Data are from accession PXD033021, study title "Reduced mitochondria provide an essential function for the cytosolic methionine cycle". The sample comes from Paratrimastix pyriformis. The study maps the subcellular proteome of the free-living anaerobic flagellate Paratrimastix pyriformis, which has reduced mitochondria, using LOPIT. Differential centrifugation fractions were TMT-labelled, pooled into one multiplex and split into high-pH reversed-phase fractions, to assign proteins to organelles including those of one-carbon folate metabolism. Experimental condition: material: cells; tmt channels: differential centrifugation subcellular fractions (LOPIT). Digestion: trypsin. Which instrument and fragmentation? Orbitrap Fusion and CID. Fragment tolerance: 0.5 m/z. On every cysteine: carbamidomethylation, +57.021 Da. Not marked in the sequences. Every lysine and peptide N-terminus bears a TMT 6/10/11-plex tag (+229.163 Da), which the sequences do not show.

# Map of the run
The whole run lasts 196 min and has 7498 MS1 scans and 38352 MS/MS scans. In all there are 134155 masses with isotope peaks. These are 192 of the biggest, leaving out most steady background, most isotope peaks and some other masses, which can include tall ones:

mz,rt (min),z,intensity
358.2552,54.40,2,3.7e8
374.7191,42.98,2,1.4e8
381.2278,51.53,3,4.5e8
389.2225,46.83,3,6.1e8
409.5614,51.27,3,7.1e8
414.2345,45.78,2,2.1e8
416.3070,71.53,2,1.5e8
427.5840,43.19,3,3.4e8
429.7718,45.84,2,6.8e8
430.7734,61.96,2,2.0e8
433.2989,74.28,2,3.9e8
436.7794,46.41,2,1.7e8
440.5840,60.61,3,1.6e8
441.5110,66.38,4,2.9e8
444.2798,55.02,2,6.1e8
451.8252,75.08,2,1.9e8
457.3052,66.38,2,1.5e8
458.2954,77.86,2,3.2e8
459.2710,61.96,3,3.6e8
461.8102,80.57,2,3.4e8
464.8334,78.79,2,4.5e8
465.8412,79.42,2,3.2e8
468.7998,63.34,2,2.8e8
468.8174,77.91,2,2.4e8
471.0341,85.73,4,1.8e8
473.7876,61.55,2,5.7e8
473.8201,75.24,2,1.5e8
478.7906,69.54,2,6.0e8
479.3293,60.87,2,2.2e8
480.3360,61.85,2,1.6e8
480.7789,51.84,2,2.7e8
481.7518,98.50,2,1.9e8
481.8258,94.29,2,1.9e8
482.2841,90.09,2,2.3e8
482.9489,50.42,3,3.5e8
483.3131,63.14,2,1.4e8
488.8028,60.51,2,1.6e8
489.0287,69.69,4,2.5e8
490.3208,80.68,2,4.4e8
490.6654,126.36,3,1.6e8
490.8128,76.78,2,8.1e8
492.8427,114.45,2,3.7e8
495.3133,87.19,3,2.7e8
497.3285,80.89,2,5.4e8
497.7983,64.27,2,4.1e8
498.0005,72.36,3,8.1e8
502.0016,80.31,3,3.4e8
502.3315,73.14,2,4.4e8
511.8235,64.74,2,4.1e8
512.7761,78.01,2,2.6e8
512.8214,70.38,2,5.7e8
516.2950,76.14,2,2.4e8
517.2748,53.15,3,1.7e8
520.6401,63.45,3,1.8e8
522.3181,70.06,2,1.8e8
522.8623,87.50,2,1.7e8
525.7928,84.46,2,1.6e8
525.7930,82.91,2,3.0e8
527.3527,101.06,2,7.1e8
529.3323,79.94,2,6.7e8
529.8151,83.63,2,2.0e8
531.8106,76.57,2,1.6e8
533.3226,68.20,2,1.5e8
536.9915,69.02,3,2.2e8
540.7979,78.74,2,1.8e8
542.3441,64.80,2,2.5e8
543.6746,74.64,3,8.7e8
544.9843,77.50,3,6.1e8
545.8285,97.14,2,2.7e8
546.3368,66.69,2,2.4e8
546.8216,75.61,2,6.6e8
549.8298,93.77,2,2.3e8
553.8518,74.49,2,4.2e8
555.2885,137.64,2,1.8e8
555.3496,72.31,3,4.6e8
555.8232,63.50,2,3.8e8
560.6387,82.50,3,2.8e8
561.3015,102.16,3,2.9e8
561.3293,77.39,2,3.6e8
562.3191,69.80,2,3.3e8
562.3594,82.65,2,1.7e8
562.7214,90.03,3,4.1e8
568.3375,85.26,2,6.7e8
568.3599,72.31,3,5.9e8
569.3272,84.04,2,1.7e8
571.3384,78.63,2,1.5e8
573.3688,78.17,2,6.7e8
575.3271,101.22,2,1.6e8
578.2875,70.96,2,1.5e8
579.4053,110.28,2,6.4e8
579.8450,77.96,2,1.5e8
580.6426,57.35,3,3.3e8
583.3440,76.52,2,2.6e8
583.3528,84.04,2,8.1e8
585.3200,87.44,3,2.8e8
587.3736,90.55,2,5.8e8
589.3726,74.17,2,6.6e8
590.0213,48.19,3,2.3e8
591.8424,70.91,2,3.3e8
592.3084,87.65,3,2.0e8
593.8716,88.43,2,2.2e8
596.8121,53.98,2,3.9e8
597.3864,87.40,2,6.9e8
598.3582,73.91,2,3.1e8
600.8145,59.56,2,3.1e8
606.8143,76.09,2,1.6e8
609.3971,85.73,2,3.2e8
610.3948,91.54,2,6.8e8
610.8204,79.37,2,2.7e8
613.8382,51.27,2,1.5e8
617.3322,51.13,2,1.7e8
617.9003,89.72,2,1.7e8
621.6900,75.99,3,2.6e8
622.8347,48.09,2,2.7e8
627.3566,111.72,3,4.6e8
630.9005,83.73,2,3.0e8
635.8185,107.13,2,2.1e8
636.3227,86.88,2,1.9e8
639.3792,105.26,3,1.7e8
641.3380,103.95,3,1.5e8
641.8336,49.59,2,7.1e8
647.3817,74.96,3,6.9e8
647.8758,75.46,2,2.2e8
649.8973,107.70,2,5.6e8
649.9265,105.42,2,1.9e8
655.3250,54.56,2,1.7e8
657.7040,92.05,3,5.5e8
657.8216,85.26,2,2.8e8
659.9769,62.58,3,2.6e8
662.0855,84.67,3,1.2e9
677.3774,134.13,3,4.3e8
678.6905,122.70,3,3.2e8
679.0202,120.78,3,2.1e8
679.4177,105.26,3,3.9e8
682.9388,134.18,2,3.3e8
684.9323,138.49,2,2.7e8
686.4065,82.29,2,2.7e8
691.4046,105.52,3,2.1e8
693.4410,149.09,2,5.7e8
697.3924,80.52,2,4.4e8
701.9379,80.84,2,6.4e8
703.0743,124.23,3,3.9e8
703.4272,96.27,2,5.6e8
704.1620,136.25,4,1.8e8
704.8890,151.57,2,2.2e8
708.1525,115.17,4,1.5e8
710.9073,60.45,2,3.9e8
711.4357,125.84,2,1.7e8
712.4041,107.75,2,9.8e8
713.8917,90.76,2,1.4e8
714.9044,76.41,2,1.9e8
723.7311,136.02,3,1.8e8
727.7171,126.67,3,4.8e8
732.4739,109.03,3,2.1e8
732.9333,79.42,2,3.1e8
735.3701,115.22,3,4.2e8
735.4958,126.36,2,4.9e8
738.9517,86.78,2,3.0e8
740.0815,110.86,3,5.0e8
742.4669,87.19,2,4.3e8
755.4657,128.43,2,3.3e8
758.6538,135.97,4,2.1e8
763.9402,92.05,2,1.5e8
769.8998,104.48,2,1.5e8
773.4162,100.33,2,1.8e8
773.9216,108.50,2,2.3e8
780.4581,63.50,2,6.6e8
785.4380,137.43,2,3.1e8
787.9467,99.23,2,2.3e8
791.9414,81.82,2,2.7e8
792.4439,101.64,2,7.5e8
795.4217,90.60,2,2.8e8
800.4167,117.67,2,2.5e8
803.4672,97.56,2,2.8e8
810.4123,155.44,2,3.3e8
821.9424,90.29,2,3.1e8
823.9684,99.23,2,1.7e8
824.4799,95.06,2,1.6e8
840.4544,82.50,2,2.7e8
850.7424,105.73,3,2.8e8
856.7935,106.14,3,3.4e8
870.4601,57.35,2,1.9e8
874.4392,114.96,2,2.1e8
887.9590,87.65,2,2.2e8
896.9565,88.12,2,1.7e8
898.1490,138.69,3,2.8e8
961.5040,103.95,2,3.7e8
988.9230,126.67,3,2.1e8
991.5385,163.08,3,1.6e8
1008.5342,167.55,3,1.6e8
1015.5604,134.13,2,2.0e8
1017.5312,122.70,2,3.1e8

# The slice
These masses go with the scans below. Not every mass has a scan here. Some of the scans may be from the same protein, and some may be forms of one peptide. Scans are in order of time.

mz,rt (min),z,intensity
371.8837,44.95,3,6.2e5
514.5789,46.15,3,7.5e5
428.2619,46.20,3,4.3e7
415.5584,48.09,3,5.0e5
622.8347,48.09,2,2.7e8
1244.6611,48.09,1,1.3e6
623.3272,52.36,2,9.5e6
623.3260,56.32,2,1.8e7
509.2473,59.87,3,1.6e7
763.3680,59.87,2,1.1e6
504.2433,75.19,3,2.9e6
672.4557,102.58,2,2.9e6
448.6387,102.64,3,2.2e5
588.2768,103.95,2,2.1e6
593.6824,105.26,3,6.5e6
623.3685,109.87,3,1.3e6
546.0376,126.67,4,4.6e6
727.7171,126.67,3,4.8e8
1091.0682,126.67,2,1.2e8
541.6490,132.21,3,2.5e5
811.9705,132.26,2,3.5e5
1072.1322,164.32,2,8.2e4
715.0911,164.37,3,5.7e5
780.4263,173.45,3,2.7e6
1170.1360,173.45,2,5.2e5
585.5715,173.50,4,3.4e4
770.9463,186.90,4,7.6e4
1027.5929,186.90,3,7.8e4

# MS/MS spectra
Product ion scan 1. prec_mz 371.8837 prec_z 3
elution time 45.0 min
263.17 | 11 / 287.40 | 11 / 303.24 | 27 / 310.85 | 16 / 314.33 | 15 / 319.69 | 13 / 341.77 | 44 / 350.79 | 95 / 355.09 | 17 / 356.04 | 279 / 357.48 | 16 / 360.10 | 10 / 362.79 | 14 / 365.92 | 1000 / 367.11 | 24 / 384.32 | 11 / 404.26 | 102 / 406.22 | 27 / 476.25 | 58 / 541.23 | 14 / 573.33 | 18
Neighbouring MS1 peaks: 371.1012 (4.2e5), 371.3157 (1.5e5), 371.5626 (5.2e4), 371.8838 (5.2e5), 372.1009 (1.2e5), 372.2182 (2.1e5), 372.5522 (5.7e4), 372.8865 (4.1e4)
Leading candidate: FVPHTAGR (95%)
Protein: 40S ribosomal protein S5-2 (PAPYR_2054, A0ABQ8UT22)
Identified fragments: {"303.24": "y3", "356.04": "b4(2+)", "365.92": "precursor-H2O(3+)", "404.26": "y4", "406.22": "b5(2+)", "476.25": "b2"}

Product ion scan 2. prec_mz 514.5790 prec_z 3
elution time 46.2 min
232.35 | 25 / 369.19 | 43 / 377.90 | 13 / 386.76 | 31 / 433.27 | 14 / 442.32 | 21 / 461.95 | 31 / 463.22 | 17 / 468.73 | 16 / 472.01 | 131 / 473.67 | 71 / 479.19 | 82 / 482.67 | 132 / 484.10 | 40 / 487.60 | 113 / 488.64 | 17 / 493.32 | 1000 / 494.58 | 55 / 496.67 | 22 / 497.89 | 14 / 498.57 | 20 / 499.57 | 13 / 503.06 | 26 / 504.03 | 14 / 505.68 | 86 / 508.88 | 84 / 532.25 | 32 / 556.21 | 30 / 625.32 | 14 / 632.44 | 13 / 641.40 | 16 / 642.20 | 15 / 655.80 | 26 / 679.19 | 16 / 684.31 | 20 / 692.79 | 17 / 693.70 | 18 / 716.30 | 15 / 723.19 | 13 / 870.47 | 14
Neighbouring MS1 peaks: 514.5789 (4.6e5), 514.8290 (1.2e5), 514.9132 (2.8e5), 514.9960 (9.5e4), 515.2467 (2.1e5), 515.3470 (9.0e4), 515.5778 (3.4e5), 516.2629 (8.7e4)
Leading candidate: LVNCM[Oxidation]M[Oxidation]YHGR (99%)
Protein: 40S ribosomal protein S5-2 (PAPYR_2054, A0ABQ8UT22)
Identified fragments: {"369.19": "y3", "442.32": "b2", "493.32": "y7(2+)", "496.67": "b6-H2O(2+)", "505.68": "b6(2+)", "508.88": "precursor-H2O(3+)", "532.25": "y4", "556.21": "b3", "655.80": "b8(2+)", "684.31": "b9(2+)"}

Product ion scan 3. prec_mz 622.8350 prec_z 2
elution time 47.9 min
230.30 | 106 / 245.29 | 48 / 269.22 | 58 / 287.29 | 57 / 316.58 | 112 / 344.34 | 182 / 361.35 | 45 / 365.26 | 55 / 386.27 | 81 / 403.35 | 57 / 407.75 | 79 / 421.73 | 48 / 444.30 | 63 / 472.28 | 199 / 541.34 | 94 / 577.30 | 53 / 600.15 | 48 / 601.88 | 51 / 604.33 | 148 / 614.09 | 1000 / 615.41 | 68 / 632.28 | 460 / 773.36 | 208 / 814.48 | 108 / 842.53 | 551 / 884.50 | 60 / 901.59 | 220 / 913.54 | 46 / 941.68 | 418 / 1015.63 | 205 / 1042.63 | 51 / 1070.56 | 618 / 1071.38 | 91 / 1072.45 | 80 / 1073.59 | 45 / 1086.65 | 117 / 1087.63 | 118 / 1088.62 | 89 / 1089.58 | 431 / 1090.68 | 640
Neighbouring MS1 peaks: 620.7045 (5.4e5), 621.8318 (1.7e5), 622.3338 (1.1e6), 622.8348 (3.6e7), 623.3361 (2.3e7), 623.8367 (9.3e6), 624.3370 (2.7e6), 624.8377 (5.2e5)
Leading candidate: NQCPIVER (99%)
Protein: 40S ribosomal protein S5-2 (PAPYR_2054, A0ABQ8UT22)
Identified fragments: {"287.29": "y2-NH3", "344.34": "b1", "386.27": "y3-NH3", "403.35": "y3", "444.30": "a2", "472.28": "b2", "604.33": "a3", "614.09": "precursor-H2O(2+)", "615.41": "b3-NH3", "632.28": "b3", "773.36": "y6", "814.48": "a5", "842.53": "b5", "884.50": "y7-NH3", "901.59": "y7", "913.54": "a6", "941.68": "b6", "1042.63": "a7", "1070.56": "b7", "1071.38": "b7 M+1"}

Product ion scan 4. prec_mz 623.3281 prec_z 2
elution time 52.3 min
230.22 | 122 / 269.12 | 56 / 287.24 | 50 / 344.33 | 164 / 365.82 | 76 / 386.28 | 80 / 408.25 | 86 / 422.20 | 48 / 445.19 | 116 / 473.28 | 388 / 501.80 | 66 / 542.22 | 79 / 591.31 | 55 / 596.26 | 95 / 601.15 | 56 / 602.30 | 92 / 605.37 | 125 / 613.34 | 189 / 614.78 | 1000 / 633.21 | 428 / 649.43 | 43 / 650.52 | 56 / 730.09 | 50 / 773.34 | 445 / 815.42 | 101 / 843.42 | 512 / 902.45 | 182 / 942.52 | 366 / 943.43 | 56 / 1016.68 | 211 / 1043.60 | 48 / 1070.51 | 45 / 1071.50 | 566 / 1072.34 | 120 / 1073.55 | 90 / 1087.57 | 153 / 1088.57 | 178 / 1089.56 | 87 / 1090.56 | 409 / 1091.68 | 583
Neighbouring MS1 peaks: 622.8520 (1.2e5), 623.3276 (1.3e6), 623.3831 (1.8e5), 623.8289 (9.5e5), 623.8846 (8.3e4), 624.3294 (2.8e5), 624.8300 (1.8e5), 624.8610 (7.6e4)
Leading candidate: NQ[Deamidated]CPIVER (99%)
Protein: 40S ribosomal protein S5-2 (PAPYR_2054, A0ABQ8UT22)
Identified fragments: {"287.24": "y2-NH3", "344.33": "b1", "386.28": "y3-NH3", "445.19": "a2", "473.28": "b2", "596.26": "y5-NH3", "605.37": "a3", "613.34": "y5", "614.78": "precursor-H2O(2+)", "633.21": "b3", "773.34": "y6", "815.42": "a5", "843.42": "b5", "902.45": "y7", "942.52": "b6", "943.43": "b6 M+1", "1043.60": "a7", "1071.50": "b7", "1072.34": "b7 M+1"}

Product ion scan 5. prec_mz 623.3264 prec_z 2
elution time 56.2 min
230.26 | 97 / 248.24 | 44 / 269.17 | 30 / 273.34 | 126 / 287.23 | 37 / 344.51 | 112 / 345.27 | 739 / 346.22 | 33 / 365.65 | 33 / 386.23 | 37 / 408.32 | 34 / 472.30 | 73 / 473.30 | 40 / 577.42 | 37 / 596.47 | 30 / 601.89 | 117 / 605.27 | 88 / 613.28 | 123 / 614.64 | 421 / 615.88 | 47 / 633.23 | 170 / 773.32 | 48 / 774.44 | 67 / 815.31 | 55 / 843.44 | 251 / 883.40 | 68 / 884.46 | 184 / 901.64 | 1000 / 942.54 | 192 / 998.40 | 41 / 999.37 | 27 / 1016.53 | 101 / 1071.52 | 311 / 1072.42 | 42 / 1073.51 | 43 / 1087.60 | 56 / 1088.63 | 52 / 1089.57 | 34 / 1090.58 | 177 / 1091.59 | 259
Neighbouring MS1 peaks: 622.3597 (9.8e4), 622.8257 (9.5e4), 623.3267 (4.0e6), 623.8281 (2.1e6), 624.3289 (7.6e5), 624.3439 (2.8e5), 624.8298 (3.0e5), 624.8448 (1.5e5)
Same precursor as scan 4, but 4 min later. A modification may sit on another residue here, which would move the fragments between the two sites. Recurring here: scan 4's b3, b5, b6, b7, y5 and y6.
Leading candidate: N[Deamidated]QCPIVER (99%)
Protein: 40S ribosomal protein S5-2 (PAPYR_2054, A0ABQ8UT22)
Identified fragments: {"287.23": "y2-NH3", "345.27": "b1", "386.23": "y3-NH3", "596.47": "y5-NH3", "605.27": "a3", "613.28": "y5", "614.64": "precursor-H2O(2+)", "633.23": "b3", "773.32": "y6", "843.44": "b5", "883.40": "y7-H2O", "884.46": "y7-NH3", "901.64": "y7", "942.54": "b6", "1071.52": "b7", "1072.42": "b7 M+1"}

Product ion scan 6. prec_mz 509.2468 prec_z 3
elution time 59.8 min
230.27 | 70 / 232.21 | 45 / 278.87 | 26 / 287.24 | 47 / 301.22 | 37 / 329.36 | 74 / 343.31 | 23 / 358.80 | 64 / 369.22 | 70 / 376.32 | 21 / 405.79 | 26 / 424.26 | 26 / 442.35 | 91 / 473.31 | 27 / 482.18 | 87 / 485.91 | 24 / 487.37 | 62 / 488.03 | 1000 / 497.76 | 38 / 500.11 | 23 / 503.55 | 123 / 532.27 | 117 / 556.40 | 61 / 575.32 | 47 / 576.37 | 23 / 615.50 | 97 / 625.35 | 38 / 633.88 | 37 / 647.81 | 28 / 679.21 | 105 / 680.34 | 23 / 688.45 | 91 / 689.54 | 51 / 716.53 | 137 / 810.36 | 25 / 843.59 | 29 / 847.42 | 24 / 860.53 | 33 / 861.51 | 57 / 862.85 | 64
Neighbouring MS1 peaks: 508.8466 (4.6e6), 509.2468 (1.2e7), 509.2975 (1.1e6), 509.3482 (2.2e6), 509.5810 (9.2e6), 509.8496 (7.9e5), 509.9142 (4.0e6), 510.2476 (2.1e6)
Compared with scan 2, the neutral mass is about 16.00 Da lighter. The peaks in common include that scan's b2, b3, y3 and y4. Shifted by that mass, divided by the ion's charge: that scan's b6(2+) to 497.76, b8(2+) to 647.81.
Leading candidate: LVNCMM[Oxidation]YHGR (99%)
Protein: 40S ribosomal protein S5-2 (PAPYR_2054, A0ABQ8UT22)
Identified fragments: {"232.21": "y2", "343.31": "b1", "369.22": "y3", "405.79": "y6(2+)", "442.35": "b2", "485.91": "y7(2+)", "497.76": "b6(2+)", "503.55": "precursor-H2O(3+)", "532.27": "y4", "556.40": "b3", "647.81": "b8(2+)", "679.21": "y5", "680.34": "y5 M+1", "688.45": "a4", "716.53": "b4", "810.36": "y6", "847.42": "b5"}

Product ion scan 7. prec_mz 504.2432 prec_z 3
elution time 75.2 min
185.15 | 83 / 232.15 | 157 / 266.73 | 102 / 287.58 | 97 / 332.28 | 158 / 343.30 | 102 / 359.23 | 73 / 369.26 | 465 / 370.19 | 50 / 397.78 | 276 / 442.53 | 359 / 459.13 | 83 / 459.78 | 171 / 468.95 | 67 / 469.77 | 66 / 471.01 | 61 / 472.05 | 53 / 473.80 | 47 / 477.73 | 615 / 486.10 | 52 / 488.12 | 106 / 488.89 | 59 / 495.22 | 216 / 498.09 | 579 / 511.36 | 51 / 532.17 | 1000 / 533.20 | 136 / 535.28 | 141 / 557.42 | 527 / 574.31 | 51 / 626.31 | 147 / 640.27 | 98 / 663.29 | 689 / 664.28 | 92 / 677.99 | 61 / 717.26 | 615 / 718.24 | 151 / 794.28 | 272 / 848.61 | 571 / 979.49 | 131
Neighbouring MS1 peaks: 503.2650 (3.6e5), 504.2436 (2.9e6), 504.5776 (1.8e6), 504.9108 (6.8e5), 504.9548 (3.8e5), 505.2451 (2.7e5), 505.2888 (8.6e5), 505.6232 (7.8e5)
Relative to scan 6, this peptide measures about 15.01 Da lighter. Shared peaks include that scan's b1, b2, y2, y3 and y4. Shifted by that mass, divided by the ion's charge: scan 6's b8(2+) to 640.27.
Leading candidate: LVN[Deamidated]CMMYHGR (99%)
Protein: 40S ribosomal protein S5-2 (PAPYR_2054, A0ABQ8UT22)
Identified fragments: {"185.15": "y3(2+)", "232.15": "y2", "266.73": "y4(2+)", "332.28": "y5(2+)", "343.30": "b1", "359.23": "b4(2+)", "369.26": "y3", "370.19": "y3 M+1", "397.78": "y6(2+)", "442.53": "b2", "477.73": "y7(2+)", "532.17": "y4", "533.20": "y4 M+1", "535.28": "y8(2+)", "557.42": "b3", "640.27": "b8(2+)", "663.29": "y5", "664.28": "y5 M+1", "794.28": "y6", "979.49": "b6"}

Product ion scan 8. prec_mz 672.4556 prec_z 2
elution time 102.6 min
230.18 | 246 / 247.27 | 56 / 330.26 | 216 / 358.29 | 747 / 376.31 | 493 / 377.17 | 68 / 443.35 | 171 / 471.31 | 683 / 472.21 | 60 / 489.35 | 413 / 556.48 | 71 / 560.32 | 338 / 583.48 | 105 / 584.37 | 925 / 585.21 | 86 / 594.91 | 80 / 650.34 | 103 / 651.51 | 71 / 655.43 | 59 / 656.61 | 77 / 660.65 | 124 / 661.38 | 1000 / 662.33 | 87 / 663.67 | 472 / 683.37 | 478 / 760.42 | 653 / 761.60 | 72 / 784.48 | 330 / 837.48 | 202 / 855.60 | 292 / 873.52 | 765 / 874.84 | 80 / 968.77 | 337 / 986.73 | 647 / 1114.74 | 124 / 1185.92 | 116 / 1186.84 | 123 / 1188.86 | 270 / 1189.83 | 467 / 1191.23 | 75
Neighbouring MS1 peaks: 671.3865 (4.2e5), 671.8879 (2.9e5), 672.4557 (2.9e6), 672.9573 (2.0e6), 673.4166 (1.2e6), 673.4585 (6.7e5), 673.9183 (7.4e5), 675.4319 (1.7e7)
Leading candidate: QILVTAIK (99%)
Protein: 40S ribosomal protein S5-2 (PAPYR_2054, A0ABQ8UT22)
Identified fragments: {"330.26": "a1", "358.29": "b1", "376.31": "y1", "377.17": "y1 M+1", "443.35": "a2", "471.31": "b2", "472.21": "b2 M+1", "489.35": "y2", "556.48": "a3", "560.32": "y3", "584.37": "b3", "585.21": "b3 M+1", "655.43": "a4", "661.38": "y4", "662.33": "y4 M+1", "663.67": "precursor-H2O(2+)", "683.37": "b4", "760.42": "y5", "761.60": "y5 M+1", "784.48": "b5", "837.48": "b6-H2O", "855.60": "b6", "873.52": "y6", "968.77": "b7", "986.73": "y7"}

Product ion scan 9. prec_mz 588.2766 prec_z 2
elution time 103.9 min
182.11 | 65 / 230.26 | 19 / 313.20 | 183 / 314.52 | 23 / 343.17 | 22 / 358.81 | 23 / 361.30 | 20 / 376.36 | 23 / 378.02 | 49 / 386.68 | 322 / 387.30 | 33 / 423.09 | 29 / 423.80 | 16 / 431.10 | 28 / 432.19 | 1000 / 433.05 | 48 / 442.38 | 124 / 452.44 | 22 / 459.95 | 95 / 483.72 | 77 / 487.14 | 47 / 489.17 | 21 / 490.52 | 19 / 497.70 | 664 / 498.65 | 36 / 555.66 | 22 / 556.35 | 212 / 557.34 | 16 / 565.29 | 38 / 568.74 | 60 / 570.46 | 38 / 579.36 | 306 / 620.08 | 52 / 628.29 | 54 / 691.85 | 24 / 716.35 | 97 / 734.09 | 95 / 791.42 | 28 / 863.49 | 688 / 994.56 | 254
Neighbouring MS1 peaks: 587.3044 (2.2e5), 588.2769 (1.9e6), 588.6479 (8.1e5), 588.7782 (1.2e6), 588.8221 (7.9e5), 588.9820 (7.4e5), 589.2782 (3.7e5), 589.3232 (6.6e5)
Compared with scan 6, this peptide measures about 350.18 Da lighter. The peaks in common include scan 6's b1, b2, b3 and b4. Moved by the same mass: that scan's y4 to 182.11 (y1 here), y6 to 459.95 (y3 here).
Leading candidate: LVNCM[Oxidation]MY (99%)
Protein: 40S ribosomal protein S5-2 (PAPYR_2054, A0ABQ8UT22)
Identified fragments: {"182.11": "y1", "313.20": "y2", "343.17": "b1", "442.38": "b2", "459.95": "y3", "556.35": "b3", "557.34": "b3 M+1", "579.36": "precursor-H2O(2+)", "620.08": "y4", "716.35": "b4", "734.09": "y5", "863.49": "b5", "994.56": "b6"}

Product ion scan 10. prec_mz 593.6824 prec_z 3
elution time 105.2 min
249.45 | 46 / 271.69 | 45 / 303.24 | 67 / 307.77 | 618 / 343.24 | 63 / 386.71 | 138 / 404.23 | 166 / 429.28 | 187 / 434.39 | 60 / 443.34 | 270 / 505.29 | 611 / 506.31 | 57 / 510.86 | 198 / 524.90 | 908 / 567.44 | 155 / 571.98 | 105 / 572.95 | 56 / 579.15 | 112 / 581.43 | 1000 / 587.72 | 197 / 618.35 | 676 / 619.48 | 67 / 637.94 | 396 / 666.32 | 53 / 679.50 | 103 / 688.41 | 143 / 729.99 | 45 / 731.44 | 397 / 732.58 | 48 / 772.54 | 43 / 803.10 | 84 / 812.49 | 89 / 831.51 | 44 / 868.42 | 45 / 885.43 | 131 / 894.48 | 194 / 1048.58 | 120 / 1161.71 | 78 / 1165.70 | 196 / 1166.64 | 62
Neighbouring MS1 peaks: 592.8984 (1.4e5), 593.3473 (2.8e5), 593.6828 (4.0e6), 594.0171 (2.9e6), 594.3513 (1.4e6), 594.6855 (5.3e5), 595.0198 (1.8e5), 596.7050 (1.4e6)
Leading candidate: RIDASLYLITTGAR (99%)
Protein: 40S ribosomal protein S5-2 (PAPYR_2054, A0ABQ8UT22)
Identified fragments: {"303.24": "y3", "307.77": "b3(2+)", "343.24": "b4(2+)", "386.71": "b5(2+)", "404.23": "y4", "443.34": "b6(2+)", "505.29": "y5", "506.31": "y5 M+1", "524.90": "b7(2+)", "581.43": "b8(2+)", "587.72": "precursor-H2O(3+)", "618.35": "y6", "619.48": "y6 M+1", "637.94": "b9(2+)", "679.50": "b10-H2O(2+)", "688.41": "b10(2+) or y13-H2O(2+)", "729.99": "b11-H2O(2+)", "731.44": "y7", "732.58": "y7 M+1", "772.54": "b5", "803.10": "b13(2+)", "868.42": "b6-NH3", "885.43": "b6", "894.48": "y8", "1048.58": "b7", "1161.71": "b8", "1165.70": "y11", "1166.64": "y11 M+1"}

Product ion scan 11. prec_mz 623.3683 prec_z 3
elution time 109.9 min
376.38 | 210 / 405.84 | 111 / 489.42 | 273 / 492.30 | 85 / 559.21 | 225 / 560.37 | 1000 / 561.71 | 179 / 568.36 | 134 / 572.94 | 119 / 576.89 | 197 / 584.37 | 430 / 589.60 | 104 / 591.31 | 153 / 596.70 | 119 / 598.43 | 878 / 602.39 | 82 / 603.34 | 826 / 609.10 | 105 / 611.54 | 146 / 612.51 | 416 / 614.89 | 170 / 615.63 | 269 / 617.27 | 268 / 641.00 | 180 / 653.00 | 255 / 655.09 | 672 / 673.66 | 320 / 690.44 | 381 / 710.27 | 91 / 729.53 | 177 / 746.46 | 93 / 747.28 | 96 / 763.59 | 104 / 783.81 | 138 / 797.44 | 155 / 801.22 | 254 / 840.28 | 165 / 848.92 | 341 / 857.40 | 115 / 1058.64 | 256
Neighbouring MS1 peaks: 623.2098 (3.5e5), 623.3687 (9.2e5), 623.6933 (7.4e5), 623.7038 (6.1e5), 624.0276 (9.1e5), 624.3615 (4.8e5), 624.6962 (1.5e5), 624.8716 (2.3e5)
Leading candidate: VDDIGLTDHIALK (99%)
Protein: 40S ribosomal protein S5-2 (PAPYR_2054, A0ABQ8UT22)
Identified fragments: {"376.38": "y1", "405.84": "y5(2+)", "489.42": "y2", "559.21": "b3", "560.37": "y3", "589.60": "b9-H2O(2+)", "598.43": "b9(2+)", "655.09": "b10(2+)", "673.66": "y4", "690.44": "b11(2+)", "729.53": "b5", "747.28": "b12(2+)", "1058.64": "b8"}

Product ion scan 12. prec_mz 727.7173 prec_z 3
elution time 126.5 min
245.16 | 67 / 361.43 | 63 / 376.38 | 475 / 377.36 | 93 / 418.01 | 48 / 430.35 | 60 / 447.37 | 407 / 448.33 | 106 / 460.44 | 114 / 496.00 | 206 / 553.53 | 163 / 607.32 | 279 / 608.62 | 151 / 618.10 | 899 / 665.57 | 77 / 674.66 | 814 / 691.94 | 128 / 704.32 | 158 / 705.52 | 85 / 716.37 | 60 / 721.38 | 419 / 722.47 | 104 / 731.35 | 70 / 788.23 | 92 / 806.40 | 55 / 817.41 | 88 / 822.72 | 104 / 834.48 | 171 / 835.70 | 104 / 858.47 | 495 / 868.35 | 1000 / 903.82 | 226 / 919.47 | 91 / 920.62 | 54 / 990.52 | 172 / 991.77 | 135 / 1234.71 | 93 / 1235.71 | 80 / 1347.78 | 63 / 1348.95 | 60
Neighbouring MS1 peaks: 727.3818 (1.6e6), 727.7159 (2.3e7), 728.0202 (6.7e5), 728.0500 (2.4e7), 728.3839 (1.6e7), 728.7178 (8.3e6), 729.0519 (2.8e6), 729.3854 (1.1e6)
Leading candidate: TVSECLADELINCAK (99%)
Protein: 40S ribosomal protein S5-2 (PAPYR_2054, A0ABQ8UT22)
Identified fragments: {"361.43": "y4(2+)", "376.38": "y1", "377.36": "y1 M+1", "418.01": "y5(2+)", "447.37": "y2", "448.33": "y2 M+1", "460.44": "b6(2+)", "496.00": "b7(2+)", "553.53": "b8(2+)", "607.32": "y3", "618.10": "b9(2+)", "665.57": "b10-H2O(2+)", "674.66": "b10(2+)", "704.32": "y4-NH3", "705.52": "y4-NH3 M+1", "721.38": "y4", "722.47": "y4 M+1", "731.35": "b11(2+)", "788.23": "b12(2+)", "806.40": "b5", "817.41": "y5-NH3", "834.48": "y5", "868.35": "b13(2+)", "903.82": "b14(2+)", "919.47": "b6", "920.62": "b6 M+1", "990.52": "b7", "1234.71": "b9", "1235.71": "b9 M+1", "1347.78": "b10", "1348.95": "b10 M+1"}

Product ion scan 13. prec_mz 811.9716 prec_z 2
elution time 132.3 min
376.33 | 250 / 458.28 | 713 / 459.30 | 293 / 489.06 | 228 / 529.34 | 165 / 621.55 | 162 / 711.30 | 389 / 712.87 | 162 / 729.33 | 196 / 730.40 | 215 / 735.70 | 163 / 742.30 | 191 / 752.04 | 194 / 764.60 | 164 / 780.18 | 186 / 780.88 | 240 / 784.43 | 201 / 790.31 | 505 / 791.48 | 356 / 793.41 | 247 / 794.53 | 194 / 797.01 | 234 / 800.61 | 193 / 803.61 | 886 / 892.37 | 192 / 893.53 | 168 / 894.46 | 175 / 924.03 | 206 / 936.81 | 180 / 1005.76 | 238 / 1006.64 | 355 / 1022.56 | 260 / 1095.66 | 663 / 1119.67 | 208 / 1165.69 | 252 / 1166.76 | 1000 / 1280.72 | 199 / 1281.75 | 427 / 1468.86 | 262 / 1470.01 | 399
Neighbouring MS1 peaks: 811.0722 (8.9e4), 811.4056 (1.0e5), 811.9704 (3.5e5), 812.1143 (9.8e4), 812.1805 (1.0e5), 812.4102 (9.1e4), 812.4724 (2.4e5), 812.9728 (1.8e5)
Relative to scan 10, this peptide measures about 156.10 Da lighter. Shared peaks include that scan's y8 and y11. Shifted by that mass: scan 10's b6 to 729.33 (b5 here), b7 to 892.37 (b6 here), b8 to 1005.76 (b7 here).
Leading candidate: IDASLYLITTGAR (99%)
Protein: 40S ribosomal protein S5-2 (PAPYR_2054, A0ABQ8UT22)
Identified fragments: {"458.28": "b2", "459.30": "b2 M+1", "529.34": "b3", "711.30": "b5-H2O", "729.33": "b5", "892.37": "b6", "894.46": "y8", "1005.76": "b7", "1165.69": "y11", "1280.72": "y12"}

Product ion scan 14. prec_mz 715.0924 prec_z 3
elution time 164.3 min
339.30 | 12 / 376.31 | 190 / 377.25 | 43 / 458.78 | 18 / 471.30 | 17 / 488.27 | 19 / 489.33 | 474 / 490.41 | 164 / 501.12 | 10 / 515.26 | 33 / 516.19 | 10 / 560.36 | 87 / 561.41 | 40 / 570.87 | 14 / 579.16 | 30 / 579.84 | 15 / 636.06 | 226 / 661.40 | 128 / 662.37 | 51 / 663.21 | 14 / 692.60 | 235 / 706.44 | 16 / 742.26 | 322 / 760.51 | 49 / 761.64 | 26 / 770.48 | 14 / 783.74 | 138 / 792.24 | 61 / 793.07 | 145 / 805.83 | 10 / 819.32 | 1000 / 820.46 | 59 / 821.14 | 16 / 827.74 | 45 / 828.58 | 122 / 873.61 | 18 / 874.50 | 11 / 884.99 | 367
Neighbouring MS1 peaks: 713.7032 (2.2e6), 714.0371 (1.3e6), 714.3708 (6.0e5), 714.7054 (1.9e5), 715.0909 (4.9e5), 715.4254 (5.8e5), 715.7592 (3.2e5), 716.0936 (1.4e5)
Compared with scan 8, this peptide measures about 799.36 Da heavier. Shared peaks include scan 8's y1, y2, y3, y4 and y5.
Leading candidate: MTDQNPIQILVTAIK (99%)
Protein: 40S ribosomal protein S5-2 (PAPYR_2054, A0ABQ8UT22)
Identified fragments: {"376.31": "y1", "377.25": "y1 M+1", "489.33": "y2", "490.41": "y2 M+1", "515.26": "b7(2+)", "560.36": "y3", "561.41": "y3 M+1", "579.16": "b8(2+)", "636.06": "b9(2+)", "661.40": "y4", "662.37": "y4 M+1", "692.60": "b10(2+)", "742.26": "b11(2+)", "760.51": "y5", "761.64": "y5 M+1", "783.74": "y12(2+) or b12-H2O(2+)", "819.32": "b5", "820.46": "b5 M+1", "884.99": "b14(2+)"}

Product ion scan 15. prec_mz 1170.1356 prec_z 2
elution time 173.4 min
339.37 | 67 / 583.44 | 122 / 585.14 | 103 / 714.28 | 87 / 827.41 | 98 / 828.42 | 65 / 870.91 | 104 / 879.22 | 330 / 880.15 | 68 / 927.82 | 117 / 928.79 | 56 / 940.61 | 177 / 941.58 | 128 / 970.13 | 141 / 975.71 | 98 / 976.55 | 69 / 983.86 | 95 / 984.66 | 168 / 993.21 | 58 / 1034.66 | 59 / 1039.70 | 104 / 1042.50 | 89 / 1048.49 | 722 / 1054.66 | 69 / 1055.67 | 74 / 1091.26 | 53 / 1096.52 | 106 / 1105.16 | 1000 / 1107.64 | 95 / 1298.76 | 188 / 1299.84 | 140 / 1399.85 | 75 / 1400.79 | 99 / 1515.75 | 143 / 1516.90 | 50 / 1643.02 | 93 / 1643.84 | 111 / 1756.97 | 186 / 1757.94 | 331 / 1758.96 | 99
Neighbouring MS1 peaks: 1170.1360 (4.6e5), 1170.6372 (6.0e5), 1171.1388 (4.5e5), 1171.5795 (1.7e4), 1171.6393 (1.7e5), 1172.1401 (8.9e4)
Leading candidate: HAFEIINLMTDQNPIQIL (99%)
Protein: 40S ribosomal protein S5-2 (PAPYR_2054, A0ABQ8UT22)
Identified fragments: {"339.37": "a1", "583.44": "y5", "714.28": "b4", "827.41": "b5", "828.42": "b5 M+1", "879.22": "b13(2+)", "927.82": "b14(2+)", "940.61": "b6 or y8", "1048.49": "b16(2+)", "1054.66": "b7", "1298.76": "b9", "1299.84": "b9 M+1", "1643.02": "b12", "1643.84": "b12 M+1", "1756.97": "b13"}

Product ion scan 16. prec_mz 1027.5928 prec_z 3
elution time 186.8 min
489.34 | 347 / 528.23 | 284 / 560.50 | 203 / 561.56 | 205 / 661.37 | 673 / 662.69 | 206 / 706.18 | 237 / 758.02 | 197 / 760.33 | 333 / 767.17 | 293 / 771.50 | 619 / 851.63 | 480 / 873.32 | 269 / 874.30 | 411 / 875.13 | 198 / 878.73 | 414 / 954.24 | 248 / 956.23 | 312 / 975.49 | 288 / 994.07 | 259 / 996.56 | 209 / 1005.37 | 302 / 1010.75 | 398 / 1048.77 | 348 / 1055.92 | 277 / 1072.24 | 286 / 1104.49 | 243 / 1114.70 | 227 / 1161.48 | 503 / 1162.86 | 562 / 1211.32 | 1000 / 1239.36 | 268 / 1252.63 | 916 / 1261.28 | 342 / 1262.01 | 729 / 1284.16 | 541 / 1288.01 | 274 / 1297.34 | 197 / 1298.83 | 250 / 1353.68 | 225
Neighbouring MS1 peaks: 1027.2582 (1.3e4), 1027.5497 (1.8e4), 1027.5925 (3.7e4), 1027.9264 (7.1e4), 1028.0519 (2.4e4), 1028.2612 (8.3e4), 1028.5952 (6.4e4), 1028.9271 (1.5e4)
Compared with scan 14, the neutral mass is about 937.50 Da heavier. The peaks in common include scan 14's y2, y3, y4 and y5. Moved by the same mass, divided by the ion's charge: that scan's b9(2+) to 1104.49 (b17(2+) here), b10(2+) to 1161.48 (b18(2+) here), b14(2+) to 1353.68 (b22(2+) here).
Leading candidate: HAFEIINLMTDQNPIQILVTAIK (99%)
Protein: 40S ribosomal protein S5-2 (PAPYR_2054, A0ABQ8UT22)
Identified fragments: {"489.34": "y2", "528.23": "b7(2+)", "560.50": "y3", "661.37": "y4", "758.02": "b11(2+)", "760.33": "y5", "873.32": "y6", "878.73": "b13(2+)", "975.49": "b15-NH3(2+) or b15-H2O(2+)", "1104.49": "b17(2+)", "1114.70": "y8", "1161.48": "b18(2+)", "1261.28": "b20(2+)", "1288.01": "b21-H2O(2+) or b21-NH3(2+)", "1298.83": "b9", "1353.68": "b22(2+)"}

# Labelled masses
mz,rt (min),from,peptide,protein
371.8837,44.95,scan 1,FVPHTAGR,40S ribosomal protein S5-2 (A0ABQ8UT22)
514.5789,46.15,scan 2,LVNCM[Oxidation]M[Oxidation]YHGR,40S ribosomal protein S5-2 (A0ABQ8UT22)
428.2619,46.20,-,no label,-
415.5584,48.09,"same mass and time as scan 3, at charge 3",NQCPIVER,40S ribosomal protein S5-2 (A0ABQ8UT22)
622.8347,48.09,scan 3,NQCPIVER,40S ribosomal protein S5-2 (A0ABQ8UT22)
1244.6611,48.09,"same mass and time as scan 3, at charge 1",NQCPIVER,40S ribosomal protein S5-2 (A0ABQ8UT22)
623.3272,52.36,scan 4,NQ[Deamidated]CPIVER,40S ribosomal protein S5-2 (A0ABQ8UT22)
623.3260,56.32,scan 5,N[Deamidated]QCPIVER,40S ribosomal protein S5-2 (A0ABQ8UT22)
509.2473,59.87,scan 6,LVNCMM[Oxidation]YHGR,40S ribosomal protein S5-2 (A0ABQ8UT22)
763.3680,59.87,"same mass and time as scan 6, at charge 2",LVNCMM[Oxidation]YHGR,40S ribosomal protein S5-2 (A0ABQ8UT22)
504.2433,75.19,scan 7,LVN[Deamidated]CMMYHGR,40S ribosomal protein S5-2 (A0ABQ8UT22)
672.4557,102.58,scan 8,QILVTAIK,40S ribosomal protein S5-2 (A0ABQ8UT22)
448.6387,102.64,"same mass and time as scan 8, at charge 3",QILVTAIK,40S ribosomal protein S5-2 (A0ABQ8UT22)
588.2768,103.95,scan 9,LVNCM[Oxidation]MY,40S ribosomal protein S5-2 (A0ABQ8UT22)
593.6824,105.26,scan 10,RIDASLYLITTGAR,40S ribosomal protein S5-2 (A0ABQ8UT22)
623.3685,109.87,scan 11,VDDIGLTDHIALK,40S ribosomal protein S5-2 (A0ABQ8UT22)
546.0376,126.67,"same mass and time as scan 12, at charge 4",TVSECLADELINCAK,40S ribosomal protein S5-2 (A0ABQ8UT22)
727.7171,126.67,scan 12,TVSECLADELINCAK,40S ribosomal protein S5-2 (A0ABQ8UT22)
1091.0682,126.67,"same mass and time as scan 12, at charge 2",TVSECLADELINCAK,40S ribosomal protein S5-2 (A0ABQ8UT22)
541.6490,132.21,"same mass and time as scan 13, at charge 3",IDASLYLITTGAR,40S ribosomal protein S5-2 (A0ABQ8UT22)
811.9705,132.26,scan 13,IDASLYLITTGAR,40S ribosomal protein S5-2 (A0ABQ8UT22)
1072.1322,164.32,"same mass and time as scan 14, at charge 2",MTDQNPIQILVTAIK,40S ribosomal protein S5-2 (A0ABQ8UT22)
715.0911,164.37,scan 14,MTDQNPIQILVTAIK,40S ribosomal protein S5-2 (A0ABQ8UT22)
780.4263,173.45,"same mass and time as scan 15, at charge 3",HAFEIINLMTDQNPIQIL,40S ribosomal protein S5-2 (A0ABQ8UT22)
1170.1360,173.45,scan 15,HAFEIINLMTDQNPIQIL,40S ribosomal protein S5-2 (A0ABQ8UT22)
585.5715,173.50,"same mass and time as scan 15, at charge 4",HAFEIINLMTDQNPIQIL,40S ribosomal protein S5-2 (A0ABQ8UT22)
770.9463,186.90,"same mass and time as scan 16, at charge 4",HAFEIINLMTDQNPIQILVTAIK,40S ribosomal protein S5-2 (A0ABQ8UT22)
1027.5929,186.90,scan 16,HAFEIINLMTDQNPIQILVTAIK,40S ribosomal protein S5-2 (A0ABQ8UT22)

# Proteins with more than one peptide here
- Scans 1, 2, 3, 4, 5, 6, 7, 8, 9, 10, 11, 12, 13, 14, 15 and 16: 12 peptides of 40S ribosomal protein S5-2 (PAPYR_2054, A0ABQ8UT22). These scans cover residues 20-32, 37-44, 53-70, 84-106, 135-148 and 157-171 of its 193 residues.